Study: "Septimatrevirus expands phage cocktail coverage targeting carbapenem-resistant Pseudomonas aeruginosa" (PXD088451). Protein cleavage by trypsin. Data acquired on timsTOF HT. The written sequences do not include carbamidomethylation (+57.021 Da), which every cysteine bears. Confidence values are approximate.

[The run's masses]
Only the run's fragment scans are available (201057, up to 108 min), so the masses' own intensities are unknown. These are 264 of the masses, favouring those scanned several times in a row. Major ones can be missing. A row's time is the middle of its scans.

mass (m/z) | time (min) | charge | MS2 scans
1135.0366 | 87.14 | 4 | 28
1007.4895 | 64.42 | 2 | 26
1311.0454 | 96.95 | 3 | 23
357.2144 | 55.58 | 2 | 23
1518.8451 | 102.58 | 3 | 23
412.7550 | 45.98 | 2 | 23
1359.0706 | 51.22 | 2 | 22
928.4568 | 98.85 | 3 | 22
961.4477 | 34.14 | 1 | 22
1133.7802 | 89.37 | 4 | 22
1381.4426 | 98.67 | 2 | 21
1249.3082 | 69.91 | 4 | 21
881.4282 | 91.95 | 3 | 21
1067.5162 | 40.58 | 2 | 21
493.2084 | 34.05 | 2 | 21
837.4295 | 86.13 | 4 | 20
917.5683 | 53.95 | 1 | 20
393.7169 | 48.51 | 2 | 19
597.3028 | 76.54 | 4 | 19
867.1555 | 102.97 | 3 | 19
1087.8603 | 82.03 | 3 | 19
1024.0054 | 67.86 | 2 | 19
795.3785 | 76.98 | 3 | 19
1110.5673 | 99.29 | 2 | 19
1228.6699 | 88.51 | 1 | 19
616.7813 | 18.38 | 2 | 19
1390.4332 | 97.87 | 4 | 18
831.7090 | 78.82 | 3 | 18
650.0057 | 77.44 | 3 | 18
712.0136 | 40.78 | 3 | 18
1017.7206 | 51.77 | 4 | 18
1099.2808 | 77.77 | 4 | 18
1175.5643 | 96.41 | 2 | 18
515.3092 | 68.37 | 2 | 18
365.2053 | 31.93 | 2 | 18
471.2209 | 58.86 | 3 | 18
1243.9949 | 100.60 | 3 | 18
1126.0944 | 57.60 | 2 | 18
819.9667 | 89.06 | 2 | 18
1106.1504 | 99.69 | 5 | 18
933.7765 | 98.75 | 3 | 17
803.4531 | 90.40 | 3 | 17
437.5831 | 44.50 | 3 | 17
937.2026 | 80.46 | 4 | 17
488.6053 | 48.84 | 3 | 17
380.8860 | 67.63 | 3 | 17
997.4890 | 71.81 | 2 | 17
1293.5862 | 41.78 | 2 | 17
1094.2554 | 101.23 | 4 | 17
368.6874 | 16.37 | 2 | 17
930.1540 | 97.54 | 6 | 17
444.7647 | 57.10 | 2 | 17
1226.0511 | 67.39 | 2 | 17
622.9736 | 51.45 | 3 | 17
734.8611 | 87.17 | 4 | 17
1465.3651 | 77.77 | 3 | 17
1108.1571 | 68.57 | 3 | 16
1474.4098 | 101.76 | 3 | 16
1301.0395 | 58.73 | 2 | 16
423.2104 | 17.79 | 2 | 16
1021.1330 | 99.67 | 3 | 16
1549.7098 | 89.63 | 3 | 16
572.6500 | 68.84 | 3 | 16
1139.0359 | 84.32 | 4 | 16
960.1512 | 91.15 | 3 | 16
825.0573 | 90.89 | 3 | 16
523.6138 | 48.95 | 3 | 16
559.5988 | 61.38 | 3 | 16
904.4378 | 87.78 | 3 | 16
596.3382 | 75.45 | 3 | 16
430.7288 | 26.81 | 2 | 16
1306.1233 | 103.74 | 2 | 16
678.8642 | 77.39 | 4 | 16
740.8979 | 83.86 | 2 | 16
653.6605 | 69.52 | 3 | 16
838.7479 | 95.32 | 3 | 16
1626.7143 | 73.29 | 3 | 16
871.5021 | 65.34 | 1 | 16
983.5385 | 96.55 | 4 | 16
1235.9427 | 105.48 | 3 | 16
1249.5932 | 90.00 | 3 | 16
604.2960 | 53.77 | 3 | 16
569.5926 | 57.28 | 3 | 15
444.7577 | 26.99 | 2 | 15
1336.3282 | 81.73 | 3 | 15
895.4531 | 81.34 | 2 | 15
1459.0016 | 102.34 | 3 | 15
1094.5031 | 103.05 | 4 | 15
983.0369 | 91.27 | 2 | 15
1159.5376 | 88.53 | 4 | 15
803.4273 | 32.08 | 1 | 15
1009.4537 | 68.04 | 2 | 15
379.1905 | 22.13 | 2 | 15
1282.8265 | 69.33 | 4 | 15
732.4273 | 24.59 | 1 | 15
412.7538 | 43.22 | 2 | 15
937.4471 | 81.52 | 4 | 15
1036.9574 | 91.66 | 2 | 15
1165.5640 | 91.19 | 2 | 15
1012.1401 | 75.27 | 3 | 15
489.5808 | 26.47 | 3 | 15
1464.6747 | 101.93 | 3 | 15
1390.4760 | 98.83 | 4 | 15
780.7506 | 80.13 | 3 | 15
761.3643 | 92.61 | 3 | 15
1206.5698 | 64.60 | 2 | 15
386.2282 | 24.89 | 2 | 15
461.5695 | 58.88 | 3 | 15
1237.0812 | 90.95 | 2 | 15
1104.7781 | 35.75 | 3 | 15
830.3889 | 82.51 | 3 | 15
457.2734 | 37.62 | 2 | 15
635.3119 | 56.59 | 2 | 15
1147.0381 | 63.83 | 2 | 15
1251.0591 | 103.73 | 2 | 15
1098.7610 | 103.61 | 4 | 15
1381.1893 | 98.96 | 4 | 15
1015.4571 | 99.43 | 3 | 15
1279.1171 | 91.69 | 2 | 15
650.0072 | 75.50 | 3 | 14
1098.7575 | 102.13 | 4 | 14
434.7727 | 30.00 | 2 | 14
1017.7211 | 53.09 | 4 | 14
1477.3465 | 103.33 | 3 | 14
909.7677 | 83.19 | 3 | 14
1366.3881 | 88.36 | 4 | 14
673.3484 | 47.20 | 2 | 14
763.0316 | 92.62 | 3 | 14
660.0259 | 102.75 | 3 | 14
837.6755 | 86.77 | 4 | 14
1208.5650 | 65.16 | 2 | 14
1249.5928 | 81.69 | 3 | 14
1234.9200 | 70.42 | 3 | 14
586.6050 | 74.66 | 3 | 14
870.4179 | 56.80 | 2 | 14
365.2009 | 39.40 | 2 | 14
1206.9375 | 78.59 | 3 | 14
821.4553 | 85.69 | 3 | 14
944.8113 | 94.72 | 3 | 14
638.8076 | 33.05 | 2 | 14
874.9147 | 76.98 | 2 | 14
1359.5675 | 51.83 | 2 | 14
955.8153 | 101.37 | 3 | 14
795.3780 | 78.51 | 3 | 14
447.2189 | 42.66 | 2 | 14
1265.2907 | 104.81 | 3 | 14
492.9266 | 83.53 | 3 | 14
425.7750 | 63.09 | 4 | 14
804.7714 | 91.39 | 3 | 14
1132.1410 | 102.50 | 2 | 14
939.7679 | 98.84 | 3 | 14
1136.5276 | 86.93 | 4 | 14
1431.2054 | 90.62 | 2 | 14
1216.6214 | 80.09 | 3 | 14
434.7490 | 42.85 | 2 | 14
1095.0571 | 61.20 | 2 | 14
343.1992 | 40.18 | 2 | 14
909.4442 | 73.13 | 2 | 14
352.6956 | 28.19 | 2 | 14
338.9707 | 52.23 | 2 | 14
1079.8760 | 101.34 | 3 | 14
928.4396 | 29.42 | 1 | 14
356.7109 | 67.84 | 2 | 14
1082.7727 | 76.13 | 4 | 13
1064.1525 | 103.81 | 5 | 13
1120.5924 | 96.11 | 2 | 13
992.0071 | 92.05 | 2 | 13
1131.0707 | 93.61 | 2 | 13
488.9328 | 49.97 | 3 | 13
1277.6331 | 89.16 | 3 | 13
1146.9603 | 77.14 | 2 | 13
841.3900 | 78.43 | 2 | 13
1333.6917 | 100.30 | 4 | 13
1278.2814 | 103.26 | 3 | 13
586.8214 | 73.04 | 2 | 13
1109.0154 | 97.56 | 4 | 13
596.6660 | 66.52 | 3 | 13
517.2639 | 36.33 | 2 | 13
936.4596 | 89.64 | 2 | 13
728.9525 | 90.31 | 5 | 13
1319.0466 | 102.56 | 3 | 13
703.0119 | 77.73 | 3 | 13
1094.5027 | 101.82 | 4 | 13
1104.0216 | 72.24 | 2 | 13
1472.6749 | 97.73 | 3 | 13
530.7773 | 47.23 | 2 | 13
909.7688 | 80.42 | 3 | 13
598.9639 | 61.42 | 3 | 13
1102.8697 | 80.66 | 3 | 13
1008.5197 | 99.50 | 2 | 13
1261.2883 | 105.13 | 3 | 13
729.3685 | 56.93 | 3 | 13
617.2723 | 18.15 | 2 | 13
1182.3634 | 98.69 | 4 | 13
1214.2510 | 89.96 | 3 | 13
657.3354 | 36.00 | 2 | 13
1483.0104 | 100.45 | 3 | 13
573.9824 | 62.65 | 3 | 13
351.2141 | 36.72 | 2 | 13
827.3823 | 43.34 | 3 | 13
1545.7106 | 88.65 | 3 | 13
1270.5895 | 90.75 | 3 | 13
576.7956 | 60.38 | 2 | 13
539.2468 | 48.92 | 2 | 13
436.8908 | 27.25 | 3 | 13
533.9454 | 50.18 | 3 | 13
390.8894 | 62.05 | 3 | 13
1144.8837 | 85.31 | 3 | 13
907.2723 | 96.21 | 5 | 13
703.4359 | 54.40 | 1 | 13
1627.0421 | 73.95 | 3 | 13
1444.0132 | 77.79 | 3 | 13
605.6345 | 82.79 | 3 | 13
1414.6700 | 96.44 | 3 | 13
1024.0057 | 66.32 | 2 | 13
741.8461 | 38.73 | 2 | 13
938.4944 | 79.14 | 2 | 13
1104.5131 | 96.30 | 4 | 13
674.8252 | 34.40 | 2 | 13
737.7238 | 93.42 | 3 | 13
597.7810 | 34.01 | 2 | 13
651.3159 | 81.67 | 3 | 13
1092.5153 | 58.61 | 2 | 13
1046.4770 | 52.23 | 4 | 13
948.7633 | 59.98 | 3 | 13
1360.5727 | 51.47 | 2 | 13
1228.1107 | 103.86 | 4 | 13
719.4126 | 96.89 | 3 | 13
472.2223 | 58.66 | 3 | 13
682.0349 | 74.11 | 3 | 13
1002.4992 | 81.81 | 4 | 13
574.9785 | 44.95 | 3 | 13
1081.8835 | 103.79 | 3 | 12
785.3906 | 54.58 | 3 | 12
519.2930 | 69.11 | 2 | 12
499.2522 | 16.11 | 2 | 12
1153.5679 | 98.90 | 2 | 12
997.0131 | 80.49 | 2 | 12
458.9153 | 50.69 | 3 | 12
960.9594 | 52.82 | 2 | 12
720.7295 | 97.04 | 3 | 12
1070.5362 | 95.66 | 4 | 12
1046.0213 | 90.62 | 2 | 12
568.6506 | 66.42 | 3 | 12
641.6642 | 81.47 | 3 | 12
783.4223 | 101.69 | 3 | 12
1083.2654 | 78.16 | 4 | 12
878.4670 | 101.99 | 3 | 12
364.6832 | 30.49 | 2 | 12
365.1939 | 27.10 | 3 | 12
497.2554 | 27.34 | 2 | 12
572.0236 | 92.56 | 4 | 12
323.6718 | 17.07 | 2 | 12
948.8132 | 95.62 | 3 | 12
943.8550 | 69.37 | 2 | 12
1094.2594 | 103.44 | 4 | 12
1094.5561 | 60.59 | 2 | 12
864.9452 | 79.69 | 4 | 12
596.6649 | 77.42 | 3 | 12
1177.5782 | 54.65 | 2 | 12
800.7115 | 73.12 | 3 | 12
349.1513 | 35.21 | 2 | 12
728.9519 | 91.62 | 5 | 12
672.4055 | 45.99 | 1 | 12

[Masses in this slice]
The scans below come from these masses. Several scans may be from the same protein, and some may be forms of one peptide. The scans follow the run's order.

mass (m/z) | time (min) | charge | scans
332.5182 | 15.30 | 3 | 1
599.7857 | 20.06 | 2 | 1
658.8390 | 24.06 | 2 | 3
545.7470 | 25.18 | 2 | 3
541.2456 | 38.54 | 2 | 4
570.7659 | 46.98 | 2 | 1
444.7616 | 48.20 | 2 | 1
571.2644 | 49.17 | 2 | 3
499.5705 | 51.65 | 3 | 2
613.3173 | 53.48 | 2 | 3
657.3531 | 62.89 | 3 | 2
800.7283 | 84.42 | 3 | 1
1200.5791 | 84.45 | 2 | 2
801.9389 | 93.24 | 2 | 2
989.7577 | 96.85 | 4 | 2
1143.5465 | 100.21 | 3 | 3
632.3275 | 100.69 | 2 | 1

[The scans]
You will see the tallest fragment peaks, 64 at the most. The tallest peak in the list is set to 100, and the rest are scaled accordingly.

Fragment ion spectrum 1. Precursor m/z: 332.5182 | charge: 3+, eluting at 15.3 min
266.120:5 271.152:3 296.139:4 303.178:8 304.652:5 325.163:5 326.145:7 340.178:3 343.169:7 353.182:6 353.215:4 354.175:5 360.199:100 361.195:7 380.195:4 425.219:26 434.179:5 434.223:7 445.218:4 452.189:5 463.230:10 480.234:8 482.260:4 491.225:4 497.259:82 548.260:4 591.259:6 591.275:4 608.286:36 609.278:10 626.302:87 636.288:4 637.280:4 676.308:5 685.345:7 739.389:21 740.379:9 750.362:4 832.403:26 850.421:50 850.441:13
Likeliest peptide: KQLEHGQR
Reliability: 95%
Matched peaks: y2 (303.178), y5-H2O 2+ (304.652), y3-NH3 (343.169), b3-NH3 (353.215), y3 (360.199), y6-H2O 2+ (361.195), internal LEH (380.195), y7-H2O 2+ (425.219), y7 2+ (434.223), internal EHGQ (452.189), y4-NH3 (480.234), b4-NH3 (482.260), y4 (497.259), y5-H2O (608.286), y5-NH3 (609.278), y5 (626.302), y6 (739.389), y7-NH3 (850.421)

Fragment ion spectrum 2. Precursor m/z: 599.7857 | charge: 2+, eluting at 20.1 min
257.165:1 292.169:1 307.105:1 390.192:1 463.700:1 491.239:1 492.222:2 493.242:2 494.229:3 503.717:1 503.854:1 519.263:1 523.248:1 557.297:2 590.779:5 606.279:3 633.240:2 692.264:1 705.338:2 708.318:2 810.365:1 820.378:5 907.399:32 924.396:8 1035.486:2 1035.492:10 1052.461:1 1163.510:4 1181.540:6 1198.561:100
Likeliest peptide: YKSDVDTDQK
Reliability: 99%
Matched peaks: b2 (292.169), y3 (390.192), y4 (491.239), b4 (494.229), p-H2O 2+ (590.779), y5 (606.279), y6 (705.338), b6 (708.318), y7 (820.378), y8 (907.399), b8 (924.396), y9 (1035.492), b9 (1052.461), p (1198.561)

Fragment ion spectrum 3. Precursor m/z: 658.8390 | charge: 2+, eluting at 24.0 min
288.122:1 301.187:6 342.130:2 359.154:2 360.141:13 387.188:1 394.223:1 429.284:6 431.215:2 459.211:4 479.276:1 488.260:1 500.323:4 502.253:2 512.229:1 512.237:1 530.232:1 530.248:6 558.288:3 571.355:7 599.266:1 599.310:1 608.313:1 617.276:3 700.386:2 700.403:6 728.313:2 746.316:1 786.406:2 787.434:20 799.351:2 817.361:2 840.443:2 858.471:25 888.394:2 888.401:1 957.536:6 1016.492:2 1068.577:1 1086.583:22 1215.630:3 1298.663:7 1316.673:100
Likeliest peptide: TEEVASEAAKPGK
Reliability: 99%
Matched peaks: internal ASE (288.122), y3 (301.187), b3-H2O (342.130), internal ASEA (359.154), b3 (360.141), internal EVAS (387.188), y8 2+ (394.223), y4 (429.284), a4 (431.215), b4 (459.211), y10 2+ (479.276), y5 (500.323), a5 (502.253), b5-H2O (512.237), b5 (530.248), y6 (571.355), b6-H2O (599.266), y12-H2O 2+ (599.310), y12 2+ (608.313), b6 (617.276), y7 (700.403), b7-H2O (728.313), b7 (746.316), y8 (787.434), b8-H2O (799.351), b8 (817.361), y9 (858.471), b9 (888.394), y10 (957.536), b10 (1016.492), y11-H2O (1068.577), y11 (1086.583), y12 (1215.630), p (1316.673)

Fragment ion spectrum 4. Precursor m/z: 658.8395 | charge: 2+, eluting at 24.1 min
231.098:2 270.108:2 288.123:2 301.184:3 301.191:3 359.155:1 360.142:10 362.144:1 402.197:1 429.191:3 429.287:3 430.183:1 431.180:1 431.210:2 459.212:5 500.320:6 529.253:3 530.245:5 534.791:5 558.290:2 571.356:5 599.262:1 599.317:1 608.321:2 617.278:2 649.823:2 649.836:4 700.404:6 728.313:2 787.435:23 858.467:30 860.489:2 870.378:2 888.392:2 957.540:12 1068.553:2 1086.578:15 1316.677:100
Same precursor as scan 3 and at about the same time. Recurring here: that scan's y5, y6, y7, y8, y9, y10, y11 and y12 2+.
Likeliest peptide: TEEVASEAAKPGK
Reliability: 99%
Matched peaks: b2 (231.098), y3 (301.184), internal ASEA (359.155), b3 (360.142), y4 (429.287), b4 (459.212), y5 (500.320), b5 (530.245), y11-H2O 2+ (534.791), y6 (571.356), b6-H2O (599.262), y12-H2O 2+ (599.317), y12 2+ (608.321), b6 (617.278), p-H2O 2+ (649.836), y7 (700.404), b7-H2O (728.313), y8 (787.435), y9 (858.467), b9-H2O (870.378), b9 (888.392), y10 (957.540), y11-H2O (1068.553), y11 (1086.578), p (1316.677)

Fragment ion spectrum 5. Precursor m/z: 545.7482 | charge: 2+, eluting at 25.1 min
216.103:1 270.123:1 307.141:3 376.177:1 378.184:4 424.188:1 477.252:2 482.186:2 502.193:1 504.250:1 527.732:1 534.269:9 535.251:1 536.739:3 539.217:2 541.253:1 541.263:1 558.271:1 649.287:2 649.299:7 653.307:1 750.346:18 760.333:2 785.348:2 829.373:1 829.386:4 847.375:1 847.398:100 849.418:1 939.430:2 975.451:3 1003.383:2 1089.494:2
Likeliest peptide: GGEPTDGVACK
Reliability: 99%
Matched peaks: y2 (307.141), y3 (378.184), b5-H2O (424.188), y4 (477.252), y5 (534.269), p-H2O 2+ (536.739), b6-H2O (539.217), internal PTDGVA (541.263), y6 (649.299), y7 (750.346), y8-H2O (829.386), y8 (847.398)

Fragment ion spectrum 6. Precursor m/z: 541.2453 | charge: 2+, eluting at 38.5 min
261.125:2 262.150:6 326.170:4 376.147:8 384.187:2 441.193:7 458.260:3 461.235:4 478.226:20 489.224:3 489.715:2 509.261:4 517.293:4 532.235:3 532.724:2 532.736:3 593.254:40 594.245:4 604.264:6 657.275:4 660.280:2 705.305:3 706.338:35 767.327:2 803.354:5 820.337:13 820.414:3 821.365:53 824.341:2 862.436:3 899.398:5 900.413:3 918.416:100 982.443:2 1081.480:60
Likeliest peptide: YPDIDTDSR
Reliability: 99%
Matched peaks: b2 (261.125), y2 (262.150), internal PDI (326.170), b3 (376.147), y4 (478.226), p-H2O 2+ (532.235), p-NH3 2+ (532.736), y5 (593.254), b5 (604.264), internal PDIDTD (657.275), b6 (705.305), y6 (706.338), y7-H2O (803.354), b7 (820.337), y7 (821.365), y8-H2O (900.413), y8 (918.416), p (1081.480)

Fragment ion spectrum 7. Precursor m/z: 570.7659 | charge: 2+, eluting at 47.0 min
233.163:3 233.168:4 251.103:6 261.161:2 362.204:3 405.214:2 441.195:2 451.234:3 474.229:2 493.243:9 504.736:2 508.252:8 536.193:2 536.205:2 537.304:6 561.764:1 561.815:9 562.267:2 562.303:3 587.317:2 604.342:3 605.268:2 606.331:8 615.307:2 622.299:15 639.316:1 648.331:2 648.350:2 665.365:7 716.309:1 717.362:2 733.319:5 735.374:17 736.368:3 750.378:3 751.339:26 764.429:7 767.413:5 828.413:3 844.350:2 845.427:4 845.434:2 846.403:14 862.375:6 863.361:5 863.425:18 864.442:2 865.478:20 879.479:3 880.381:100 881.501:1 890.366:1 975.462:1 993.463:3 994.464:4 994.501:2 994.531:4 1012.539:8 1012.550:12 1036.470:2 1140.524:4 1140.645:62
Likeliest peptide: FIEENGFER
Reliability: 90%
Matched peaks: a2 (233.163), b2 (261.161), a3 (362.204), y3 (451.234), y4 (508.252), p-H2O 2+ (561.764), p-H2O 2+ isotope (562.267), y5-NH3 (605.268), y5 (622.299), y6 (751.339), y7-H2O (862.375), y7-NH3 (863.361), y7 (880.381), y8-H2O (975.462), y8 (993.463), y8 isotope (994.464)

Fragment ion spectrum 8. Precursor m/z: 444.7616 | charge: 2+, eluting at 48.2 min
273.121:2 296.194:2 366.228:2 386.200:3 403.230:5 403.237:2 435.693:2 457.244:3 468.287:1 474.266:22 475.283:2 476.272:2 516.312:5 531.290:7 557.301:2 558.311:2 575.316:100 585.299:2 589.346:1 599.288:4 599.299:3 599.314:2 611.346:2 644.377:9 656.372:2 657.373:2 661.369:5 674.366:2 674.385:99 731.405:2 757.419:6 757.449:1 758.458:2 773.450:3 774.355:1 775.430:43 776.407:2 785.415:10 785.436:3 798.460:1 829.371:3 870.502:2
Likeliest peptide: LTVTALDR
Reliability: 98%
Matched peaks: y2-NH3 (273.121), b3-H2O (296.194), y3-NH3 (386.200), y3 (403.230), y4-NH3 (457.244), b5-H2O (468.287), y4 (474.266), y5-H2O (557.301), y5 (575.316), y6-H2O (656.372), y6 (674.385), y7-H2O (757.419), y7 (775.430)

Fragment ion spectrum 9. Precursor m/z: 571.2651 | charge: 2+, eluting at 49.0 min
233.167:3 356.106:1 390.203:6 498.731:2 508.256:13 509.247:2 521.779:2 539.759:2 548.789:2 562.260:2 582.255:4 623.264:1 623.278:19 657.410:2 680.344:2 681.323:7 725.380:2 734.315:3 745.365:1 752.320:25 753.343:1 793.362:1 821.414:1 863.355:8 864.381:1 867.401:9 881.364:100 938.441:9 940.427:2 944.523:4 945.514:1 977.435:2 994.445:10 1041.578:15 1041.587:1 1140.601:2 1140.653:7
Against scan 7, this peptide measures about 1.00 Da heavier. The peaks in common include that scan's y4. Moved by the same mass: scan 7's y6 to 752.320, y7 to 881.364, y8 to 994.445.
Likeliest peptide: FIEEN[Deamidated]GFER
Reliability: 99%
Matched peaks: a2 (233.167), b3 (390.203), y4 (508.256), p-H2O 2+ (562.260), y5 (623.278), y6-H2O (734.315), y6 (752.320), y7-H2O (863.355), y7 (881.364), y8 (994.445)

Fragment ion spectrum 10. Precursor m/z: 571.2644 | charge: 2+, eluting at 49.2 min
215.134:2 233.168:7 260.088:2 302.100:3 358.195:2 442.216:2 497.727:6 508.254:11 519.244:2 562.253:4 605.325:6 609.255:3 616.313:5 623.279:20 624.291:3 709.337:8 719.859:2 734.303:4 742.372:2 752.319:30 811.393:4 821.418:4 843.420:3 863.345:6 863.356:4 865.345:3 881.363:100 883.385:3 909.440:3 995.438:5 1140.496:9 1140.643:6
The same precursor as scan 9 and at about the same time. The peaks in common include that scan's y4, y5, y6 and y7.
Likeliest peptide: FIEEN[Deamidated]GFER
Reliability: 99%
Matched peaks: a2 (233.168), internal EN[Deamidated]G (302.100), y8 2+ (497.727), y4 (508.254), b4 (519.244), p-H2O 2+ (562.253), y5 (623.279), y6-H2O (734.303), y6 (752.319), y7-H2O (863.356), y7 (881.363)

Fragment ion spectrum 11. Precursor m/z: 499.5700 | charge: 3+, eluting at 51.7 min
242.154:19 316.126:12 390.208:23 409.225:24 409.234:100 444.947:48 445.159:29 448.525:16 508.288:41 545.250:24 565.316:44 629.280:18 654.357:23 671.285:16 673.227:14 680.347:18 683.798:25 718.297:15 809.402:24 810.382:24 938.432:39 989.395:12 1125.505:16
Likeliest peptide: IQMWEEDGVPHR
Reliability: 99%
Matched peaks: b2 (242.154), y3 (409.234), y5 (565.316), b5-NH3 (671.285), y6 (680.347), y11-NH3 2+ (683.798), y7 (809.402), y8 (938.432), b8 (989.395)

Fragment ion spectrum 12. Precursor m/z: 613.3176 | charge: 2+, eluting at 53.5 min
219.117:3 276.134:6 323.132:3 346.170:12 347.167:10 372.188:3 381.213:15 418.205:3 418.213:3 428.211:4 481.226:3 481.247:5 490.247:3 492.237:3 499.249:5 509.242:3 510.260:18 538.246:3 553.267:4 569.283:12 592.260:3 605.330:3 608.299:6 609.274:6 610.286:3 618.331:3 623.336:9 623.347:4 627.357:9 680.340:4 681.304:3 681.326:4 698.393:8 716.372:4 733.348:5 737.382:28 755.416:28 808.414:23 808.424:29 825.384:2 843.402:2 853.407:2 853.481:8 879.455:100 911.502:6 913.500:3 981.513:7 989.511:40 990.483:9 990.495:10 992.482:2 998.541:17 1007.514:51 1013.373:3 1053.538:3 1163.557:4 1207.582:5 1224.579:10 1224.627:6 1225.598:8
Likeliest peptide: AFQAANLEAYK
Reliability: 99%
Matched peaks: b2 (219.117), internal FQ (276.134), b3 (347.167), y3 (381.213), b4 (418.205), internal ANLE (428.211), y4-H2O (492.237), y4 (510.260), y10-NH3 2+ (569.283), y5-H2O (605.330), y5 (623.336), b7 (716.372), y6 (737.382), y7 (808.424), y8 (879.455), y9-H2O (989.511), y9-NH3 (990.483), y9 (1007.514)

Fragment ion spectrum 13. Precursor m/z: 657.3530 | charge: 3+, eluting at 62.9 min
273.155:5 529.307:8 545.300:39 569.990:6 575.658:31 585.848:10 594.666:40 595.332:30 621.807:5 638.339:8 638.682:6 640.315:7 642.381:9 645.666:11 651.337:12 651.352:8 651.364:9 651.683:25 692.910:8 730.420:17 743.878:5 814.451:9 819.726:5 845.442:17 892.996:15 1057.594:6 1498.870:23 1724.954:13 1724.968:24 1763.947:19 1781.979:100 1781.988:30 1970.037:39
Likeliest peptide: GMGPENTLILVDGKPVSSR
Reliability: 99%
Matched peaks: y5 2+ (273.155), y10 2+ (529.307), y5 (545.300), y16 3+ (575.658), y11 2+ (585.848), y17 3+ (594.666), y18 3+ (638.339), y12 2+ (642.381), p-H2O 3+ (651.352), p-NH3 3+ (651.683), y13 2+ (692.910), y7 (730.420), y15 2+ (814.451), y8 (845.442), y10 (1057.594), y14 (1498.870), y16 (1724.954), y17-H2O (1763.947), y17 (1781.979), p (1970.037)

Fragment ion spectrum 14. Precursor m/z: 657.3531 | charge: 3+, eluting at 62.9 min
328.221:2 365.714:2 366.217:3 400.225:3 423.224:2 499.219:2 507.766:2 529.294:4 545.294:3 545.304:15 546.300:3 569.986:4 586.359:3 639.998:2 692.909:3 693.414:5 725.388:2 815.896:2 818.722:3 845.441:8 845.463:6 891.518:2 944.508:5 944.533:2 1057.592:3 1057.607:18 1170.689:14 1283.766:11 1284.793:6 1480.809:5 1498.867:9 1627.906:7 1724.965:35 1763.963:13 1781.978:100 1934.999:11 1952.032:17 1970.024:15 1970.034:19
The same precursor as scan 13 and at about the same time. The peaks in common include that scan's y5, y8, y10, y10 2+, y13 2+, y14, y16 and y17.
Likeliest peptide: GMGPENTLILVDGKPVSSR
Reliability: 99%
Matched peaks: internal TLI (328.221), y7 2+ (365.714), y8 2+ (423.224), y10 2+ (529.294), y5 (545.304), y13 2+ (692.909), y13 2+ isotope (693.414), y8 (845.441), y9 (944.508), y10 (1057.607), y11 (1170.689), y12 (1283.766), y14 (1498.867), y15 (1627.906), y16 (1724.965), y17-H2O (1763.963), y17 (1781.978), p (1970.034)

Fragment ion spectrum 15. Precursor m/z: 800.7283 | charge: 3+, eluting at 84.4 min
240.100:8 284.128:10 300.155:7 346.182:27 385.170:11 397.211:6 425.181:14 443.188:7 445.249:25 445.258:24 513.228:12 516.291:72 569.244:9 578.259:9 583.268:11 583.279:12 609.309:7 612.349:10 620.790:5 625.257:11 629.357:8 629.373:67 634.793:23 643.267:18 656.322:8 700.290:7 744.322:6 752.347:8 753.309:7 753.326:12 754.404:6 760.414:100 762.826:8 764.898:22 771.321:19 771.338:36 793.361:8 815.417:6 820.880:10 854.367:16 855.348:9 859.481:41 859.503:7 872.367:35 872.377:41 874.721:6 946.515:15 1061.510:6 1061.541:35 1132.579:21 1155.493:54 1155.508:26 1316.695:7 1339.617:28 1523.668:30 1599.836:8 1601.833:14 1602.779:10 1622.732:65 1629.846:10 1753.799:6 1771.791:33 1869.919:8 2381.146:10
Likeliest peptide: EQGQAEGATPDALADSVMLAVGNR
Reliability: 99%
Matched peaks: b2-H2O (240.100), internal DAL (300.155), y3 (346.182), internal ATPD (385.170), internal PDAL (397.211), b4-H2O (425.181), b4 (443.188), y4 (445.249), y5 (516.291), internal PDALAD (583.268), y6-NH3 (612.349), b6-H2O (625.257), y6 (629.373), b6 (643.267), b7 (700.290), b8-H2O (753.309), y7 (760.414), y15 2+ (764.898), b8 (771.321), y16 2+ (815.417), b9-H2O (854.367), b9-NH3 (855.348), y8 (859.481), b9 (872.377), y9 (946.515), y10 (1061.541), y11 (1132.579), b12 (1155.493), y13 (1316.695), b14 (1339.617), b16-H2O (1523.668), b17-H2O (1622.732), b18 (1771.791), y19-NH3 (1869.919)

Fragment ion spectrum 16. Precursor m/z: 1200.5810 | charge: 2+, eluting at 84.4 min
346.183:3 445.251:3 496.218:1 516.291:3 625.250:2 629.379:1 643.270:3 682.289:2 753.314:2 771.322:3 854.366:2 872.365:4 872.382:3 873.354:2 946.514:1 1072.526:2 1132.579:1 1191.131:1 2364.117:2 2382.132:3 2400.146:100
The same neutral mass as scan 15, in a different charge state and at about the same time. The peaks in common include scan 15's b8, b9, y3, y4, y5, y6, y9 and y11.
Likeliest peptide: EQGQAEGATPDALADSVMLAVGNR
Reliability: 90%
Matched peaks: y3 (346.183), y4 (445.251), b5-H2O (496.218), y5 (516.291), b6-H2O (625.250), y6 (629.379), b6 (643.270), b7-H2O (682.289), b8-H2O (753.314), b8 (771.322), b9-H2O (854.366), b9 (872.382), y9 (946.514), y11 (1132.579), p (2400.146)

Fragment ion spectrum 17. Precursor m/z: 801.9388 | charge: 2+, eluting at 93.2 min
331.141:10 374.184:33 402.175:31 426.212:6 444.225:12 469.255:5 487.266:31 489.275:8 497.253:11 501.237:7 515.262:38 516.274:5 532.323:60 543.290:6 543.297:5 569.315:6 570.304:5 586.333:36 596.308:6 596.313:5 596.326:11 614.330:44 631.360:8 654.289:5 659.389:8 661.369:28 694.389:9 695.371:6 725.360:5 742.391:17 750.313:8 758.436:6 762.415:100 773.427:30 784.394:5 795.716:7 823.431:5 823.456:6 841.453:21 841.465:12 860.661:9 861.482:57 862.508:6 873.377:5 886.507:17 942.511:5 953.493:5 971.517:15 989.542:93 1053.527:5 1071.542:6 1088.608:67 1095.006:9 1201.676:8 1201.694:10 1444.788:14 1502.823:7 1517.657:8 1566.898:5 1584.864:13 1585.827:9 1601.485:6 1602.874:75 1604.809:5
Likeliest peptide: ASGWLVQVTEPLFR
Reliability: 99%
Matched peaks: internal SGW (331.141), a4 (374.184), b4 (402.175), internal SGWL (444.225), a5 (487.266), b5-H2O (497.253), b5 (515.262), y4 (532.323), a6 (586.333), b6-H2O (596.313), b6 (614.330), y5 (661.369), y11 2+ (694.389), b7-NH3 (725.360), b7 (742.391), y6 (762.415), b8 (841.453), y7 (861.482), b9 (942.511), y8 (989.542), b10-H2O (1053.527), b10 (1071.542), y9 (1088.608), y10 (1201.694), y12 (1444.788)

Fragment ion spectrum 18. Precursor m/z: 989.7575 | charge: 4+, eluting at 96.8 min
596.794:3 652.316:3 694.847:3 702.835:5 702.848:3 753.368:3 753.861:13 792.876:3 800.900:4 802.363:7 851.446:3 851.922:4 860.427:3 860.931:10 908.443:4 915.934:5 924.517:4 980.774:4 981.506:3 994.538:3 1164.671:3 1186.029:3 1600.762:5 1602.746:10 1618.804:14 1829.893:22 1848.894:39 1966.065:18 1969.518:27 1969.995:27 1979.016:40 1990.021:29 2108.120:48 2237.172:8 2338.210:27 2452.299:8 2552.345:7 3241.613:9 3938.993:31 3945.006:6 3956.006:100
Likeliest peptide: RPWYNAATSAGQTTLTEPYMEPAIHELVLTIASPAR
Reliability: 60%
Matched peaks: b12 2+ (652.316), b13 2+ (702.835), b14 2+ (753.368), b15-H2O 2+ (800.900), y23 3+ (851.446), b16-NH3 2+ (851.922), b16 2+ (860.427), b17-H2O 2+ (915.934), y17 2+ (924.517), b15-H2O (1600.762), b15 (1618.804), b17 (1848.894), y19 (2108.120), y20 (2237.172), y21 (2338.210), y23 (2552.345), b29 (3241.613), p (3956.006)

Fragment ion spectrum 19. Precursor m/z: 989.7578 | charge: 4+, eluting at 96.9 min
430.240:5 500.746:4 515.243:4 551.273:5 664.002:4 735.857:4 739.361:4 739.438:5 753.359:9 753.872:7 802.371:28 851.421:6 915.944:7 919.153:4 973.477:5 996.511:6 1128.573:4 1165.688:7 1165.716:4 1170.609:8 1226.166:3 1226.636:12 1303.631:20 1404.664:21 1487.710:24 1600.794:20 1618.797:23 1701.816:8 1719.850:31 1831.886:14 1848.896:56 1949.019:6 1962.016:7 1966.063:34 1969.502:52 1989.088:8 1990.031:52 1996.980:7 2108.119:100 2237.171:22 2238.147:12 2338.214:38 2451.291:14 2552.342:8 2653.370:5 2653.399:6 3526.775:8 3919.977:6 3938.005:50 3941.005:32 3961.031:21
Likeliest peptide: RPWYNAATSAGQTTLTEPYMEPAIHELVLTIASPAR
Reliability: 60%
Matched peaks: y4 (430.240), b9-H2O 2+ (515.243), b14 2+ (753.359), b16-H2O 2+ (851.421), b17-H2O 2+ (915.944), b18 2+ (973.477), y22 2+ (1226.166), b12 (1303.631), b13 (1404.664), b14-H2O (1487.710), b15-H2O (1600.794), b15 (1618.797), b16-H2O (1701.816), b16 (1719.850), b17-NH3 (1831.886), b17 (1848.896), y19 (2108.119), y20 (2237.171), y21 (2338.214), y22 (2451.291), y23 (2552.342), y24 (2653.399), b32 (3526.775)

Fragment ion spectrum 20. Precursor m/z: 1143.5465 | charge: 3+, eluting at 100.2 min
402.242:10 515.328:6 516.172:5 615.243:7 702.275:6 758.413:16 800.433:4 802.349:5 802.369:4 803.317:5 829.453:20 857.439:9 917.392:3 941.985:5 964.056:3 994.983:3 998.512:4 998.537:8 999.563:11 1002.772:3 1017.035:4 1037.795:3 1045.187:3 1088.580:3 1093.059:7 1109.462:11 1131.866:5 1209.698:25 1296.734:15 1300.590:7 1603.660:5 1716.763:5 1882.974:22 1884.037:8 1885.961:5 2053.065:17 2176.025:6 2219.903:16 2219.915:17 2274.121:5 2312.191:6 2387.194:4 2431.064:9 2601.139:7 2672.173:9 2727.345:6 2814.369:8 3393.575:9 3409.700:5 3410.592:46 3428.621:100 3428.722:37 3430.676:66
Likeliest peptide: NNDGDVSTGEQQMGLGLDWDSPLGLADQLNLR
Reliability: 99%
Matched peaks: y3 (402.242), y4 (515.328), b5 (516.172), b6 (615.243), b7 (702.275), y6 (758.413), b8 (803.317), y7 (829.453), y17 2+ (941.985), y18 2+ (998.537), y9 (999.563), y11 (1209.698), y12 (1296.734), b16 (1603.660), b17 (1716.763), y17 (1882.974), y19 (2053.065), b21 (2219.915), y21 (2312.191), y25 (2727.345), y26 (2814.369), p (3428.621)

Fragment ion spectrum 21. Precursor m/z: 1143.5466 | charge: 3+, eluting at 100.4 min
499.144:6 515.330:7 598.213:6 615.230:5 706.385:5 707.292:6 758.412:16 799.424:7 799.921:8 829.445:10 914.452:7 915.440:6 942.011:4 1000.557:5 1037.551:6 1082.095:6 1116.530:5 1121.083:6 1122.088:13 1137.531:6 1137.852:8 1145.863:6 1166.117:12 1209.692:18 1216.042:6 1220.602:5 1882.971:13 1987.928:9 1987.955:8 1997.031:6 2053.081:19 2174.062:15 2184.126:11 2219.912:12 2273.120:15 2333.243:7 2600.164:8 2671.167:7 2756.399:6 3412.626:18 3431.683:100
Same precursor as scan 20 and at about the same time. The peaks in common include scan 20's b6, b21, y4, y6, y7, y11, y17 and y19.
Likeliest peptide: NNDGDVSTGEQQMGLGLDWDSPLGLADQLNLR
Reliability: 90%
Matched peaks: b5-NH3 (499.144), y4 (515.330), b6-NH3 (598.213), b6 (615.230), y13 2+ (706.385), y6 (758.412), y14 2+ (799.424), y14 2+ isotope (799.921), y7 (829.445), p-H2O 3+ (1137.531), p-NH3 3+ (1137.852), y11 (1209.692), y22 2+ (1220.602), y17 (1882.971), y19 (2053.081), y20 (2184.126), b21 (2219.912), b25 (2600.164), b26 (2671.167)

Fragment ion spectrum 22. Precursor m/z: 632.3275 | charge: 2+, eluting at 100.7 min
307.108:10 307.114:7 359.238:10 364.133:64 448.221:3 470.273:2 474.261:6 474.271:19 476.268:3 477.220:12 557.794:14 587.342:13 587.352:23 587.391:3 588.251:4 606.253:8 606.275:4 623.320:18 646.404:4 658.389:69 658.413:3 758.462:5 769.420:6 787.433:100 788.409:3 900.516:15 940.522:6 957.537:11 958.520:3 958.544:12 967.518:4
Likeliest peptide: [Formyl]-MFGLEAIDLAR
Reliability: 90%
Matched peaks: b2 (307.108), y3 (359.238), b3 (364.133), y9-H2O 2+ (470.273), y4 (474.271), b4 (477.220), y5 (587.352), b5-H2O (588.251), b5 (606.253), p-H2O 2+ (623.320), y6 (658.389), y7-H2O (769.420), y7 (787.433), y8 (900.516), y9-NH3 (940.522), y9 (957.537), y9 isotope (958.544)

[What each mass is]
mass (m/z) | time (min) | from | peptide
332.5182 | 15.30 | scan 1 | KQLEHGQR
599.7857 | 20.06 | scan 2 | YKSDVDTDQK
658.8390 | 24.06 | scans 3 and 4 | TEEVASEAAKPGK
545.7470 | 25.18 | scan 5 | GGEPTDGVACK
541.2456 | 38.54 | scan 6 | YPDIDTDSR
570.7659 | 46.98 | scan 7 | FIEENGFER
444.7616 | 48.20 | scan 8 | LTVTALDR
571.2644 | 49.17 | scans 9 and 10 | FIEEN[Deamidated]GFER
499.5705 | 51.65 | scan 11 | IQMWEEDGVPHR
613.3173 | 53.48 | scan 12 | AFQAANLEAYK
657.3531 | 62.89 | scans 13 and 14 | GMGPENTLILVDGKPVSSR
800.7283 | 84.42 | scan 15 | EQGQAEGATPDALADSVMLAVGNR
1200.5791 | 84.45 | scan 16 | EQGQAEGATPDALADSVMLAVGNR
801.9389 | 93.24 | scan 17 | ASGWLVQVTEPLFR
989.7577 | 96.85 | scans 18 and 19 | RPWYNAATSAGQTTLTEPYMEPAIHELVLTIASPAR (uncertain)
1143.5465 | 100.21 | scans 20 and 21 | NNDGDVSTGEQQMGLGLDWDSPLGLADQLNLR
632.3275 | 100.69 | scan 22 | [Formyl]-MFGLEAIDLAR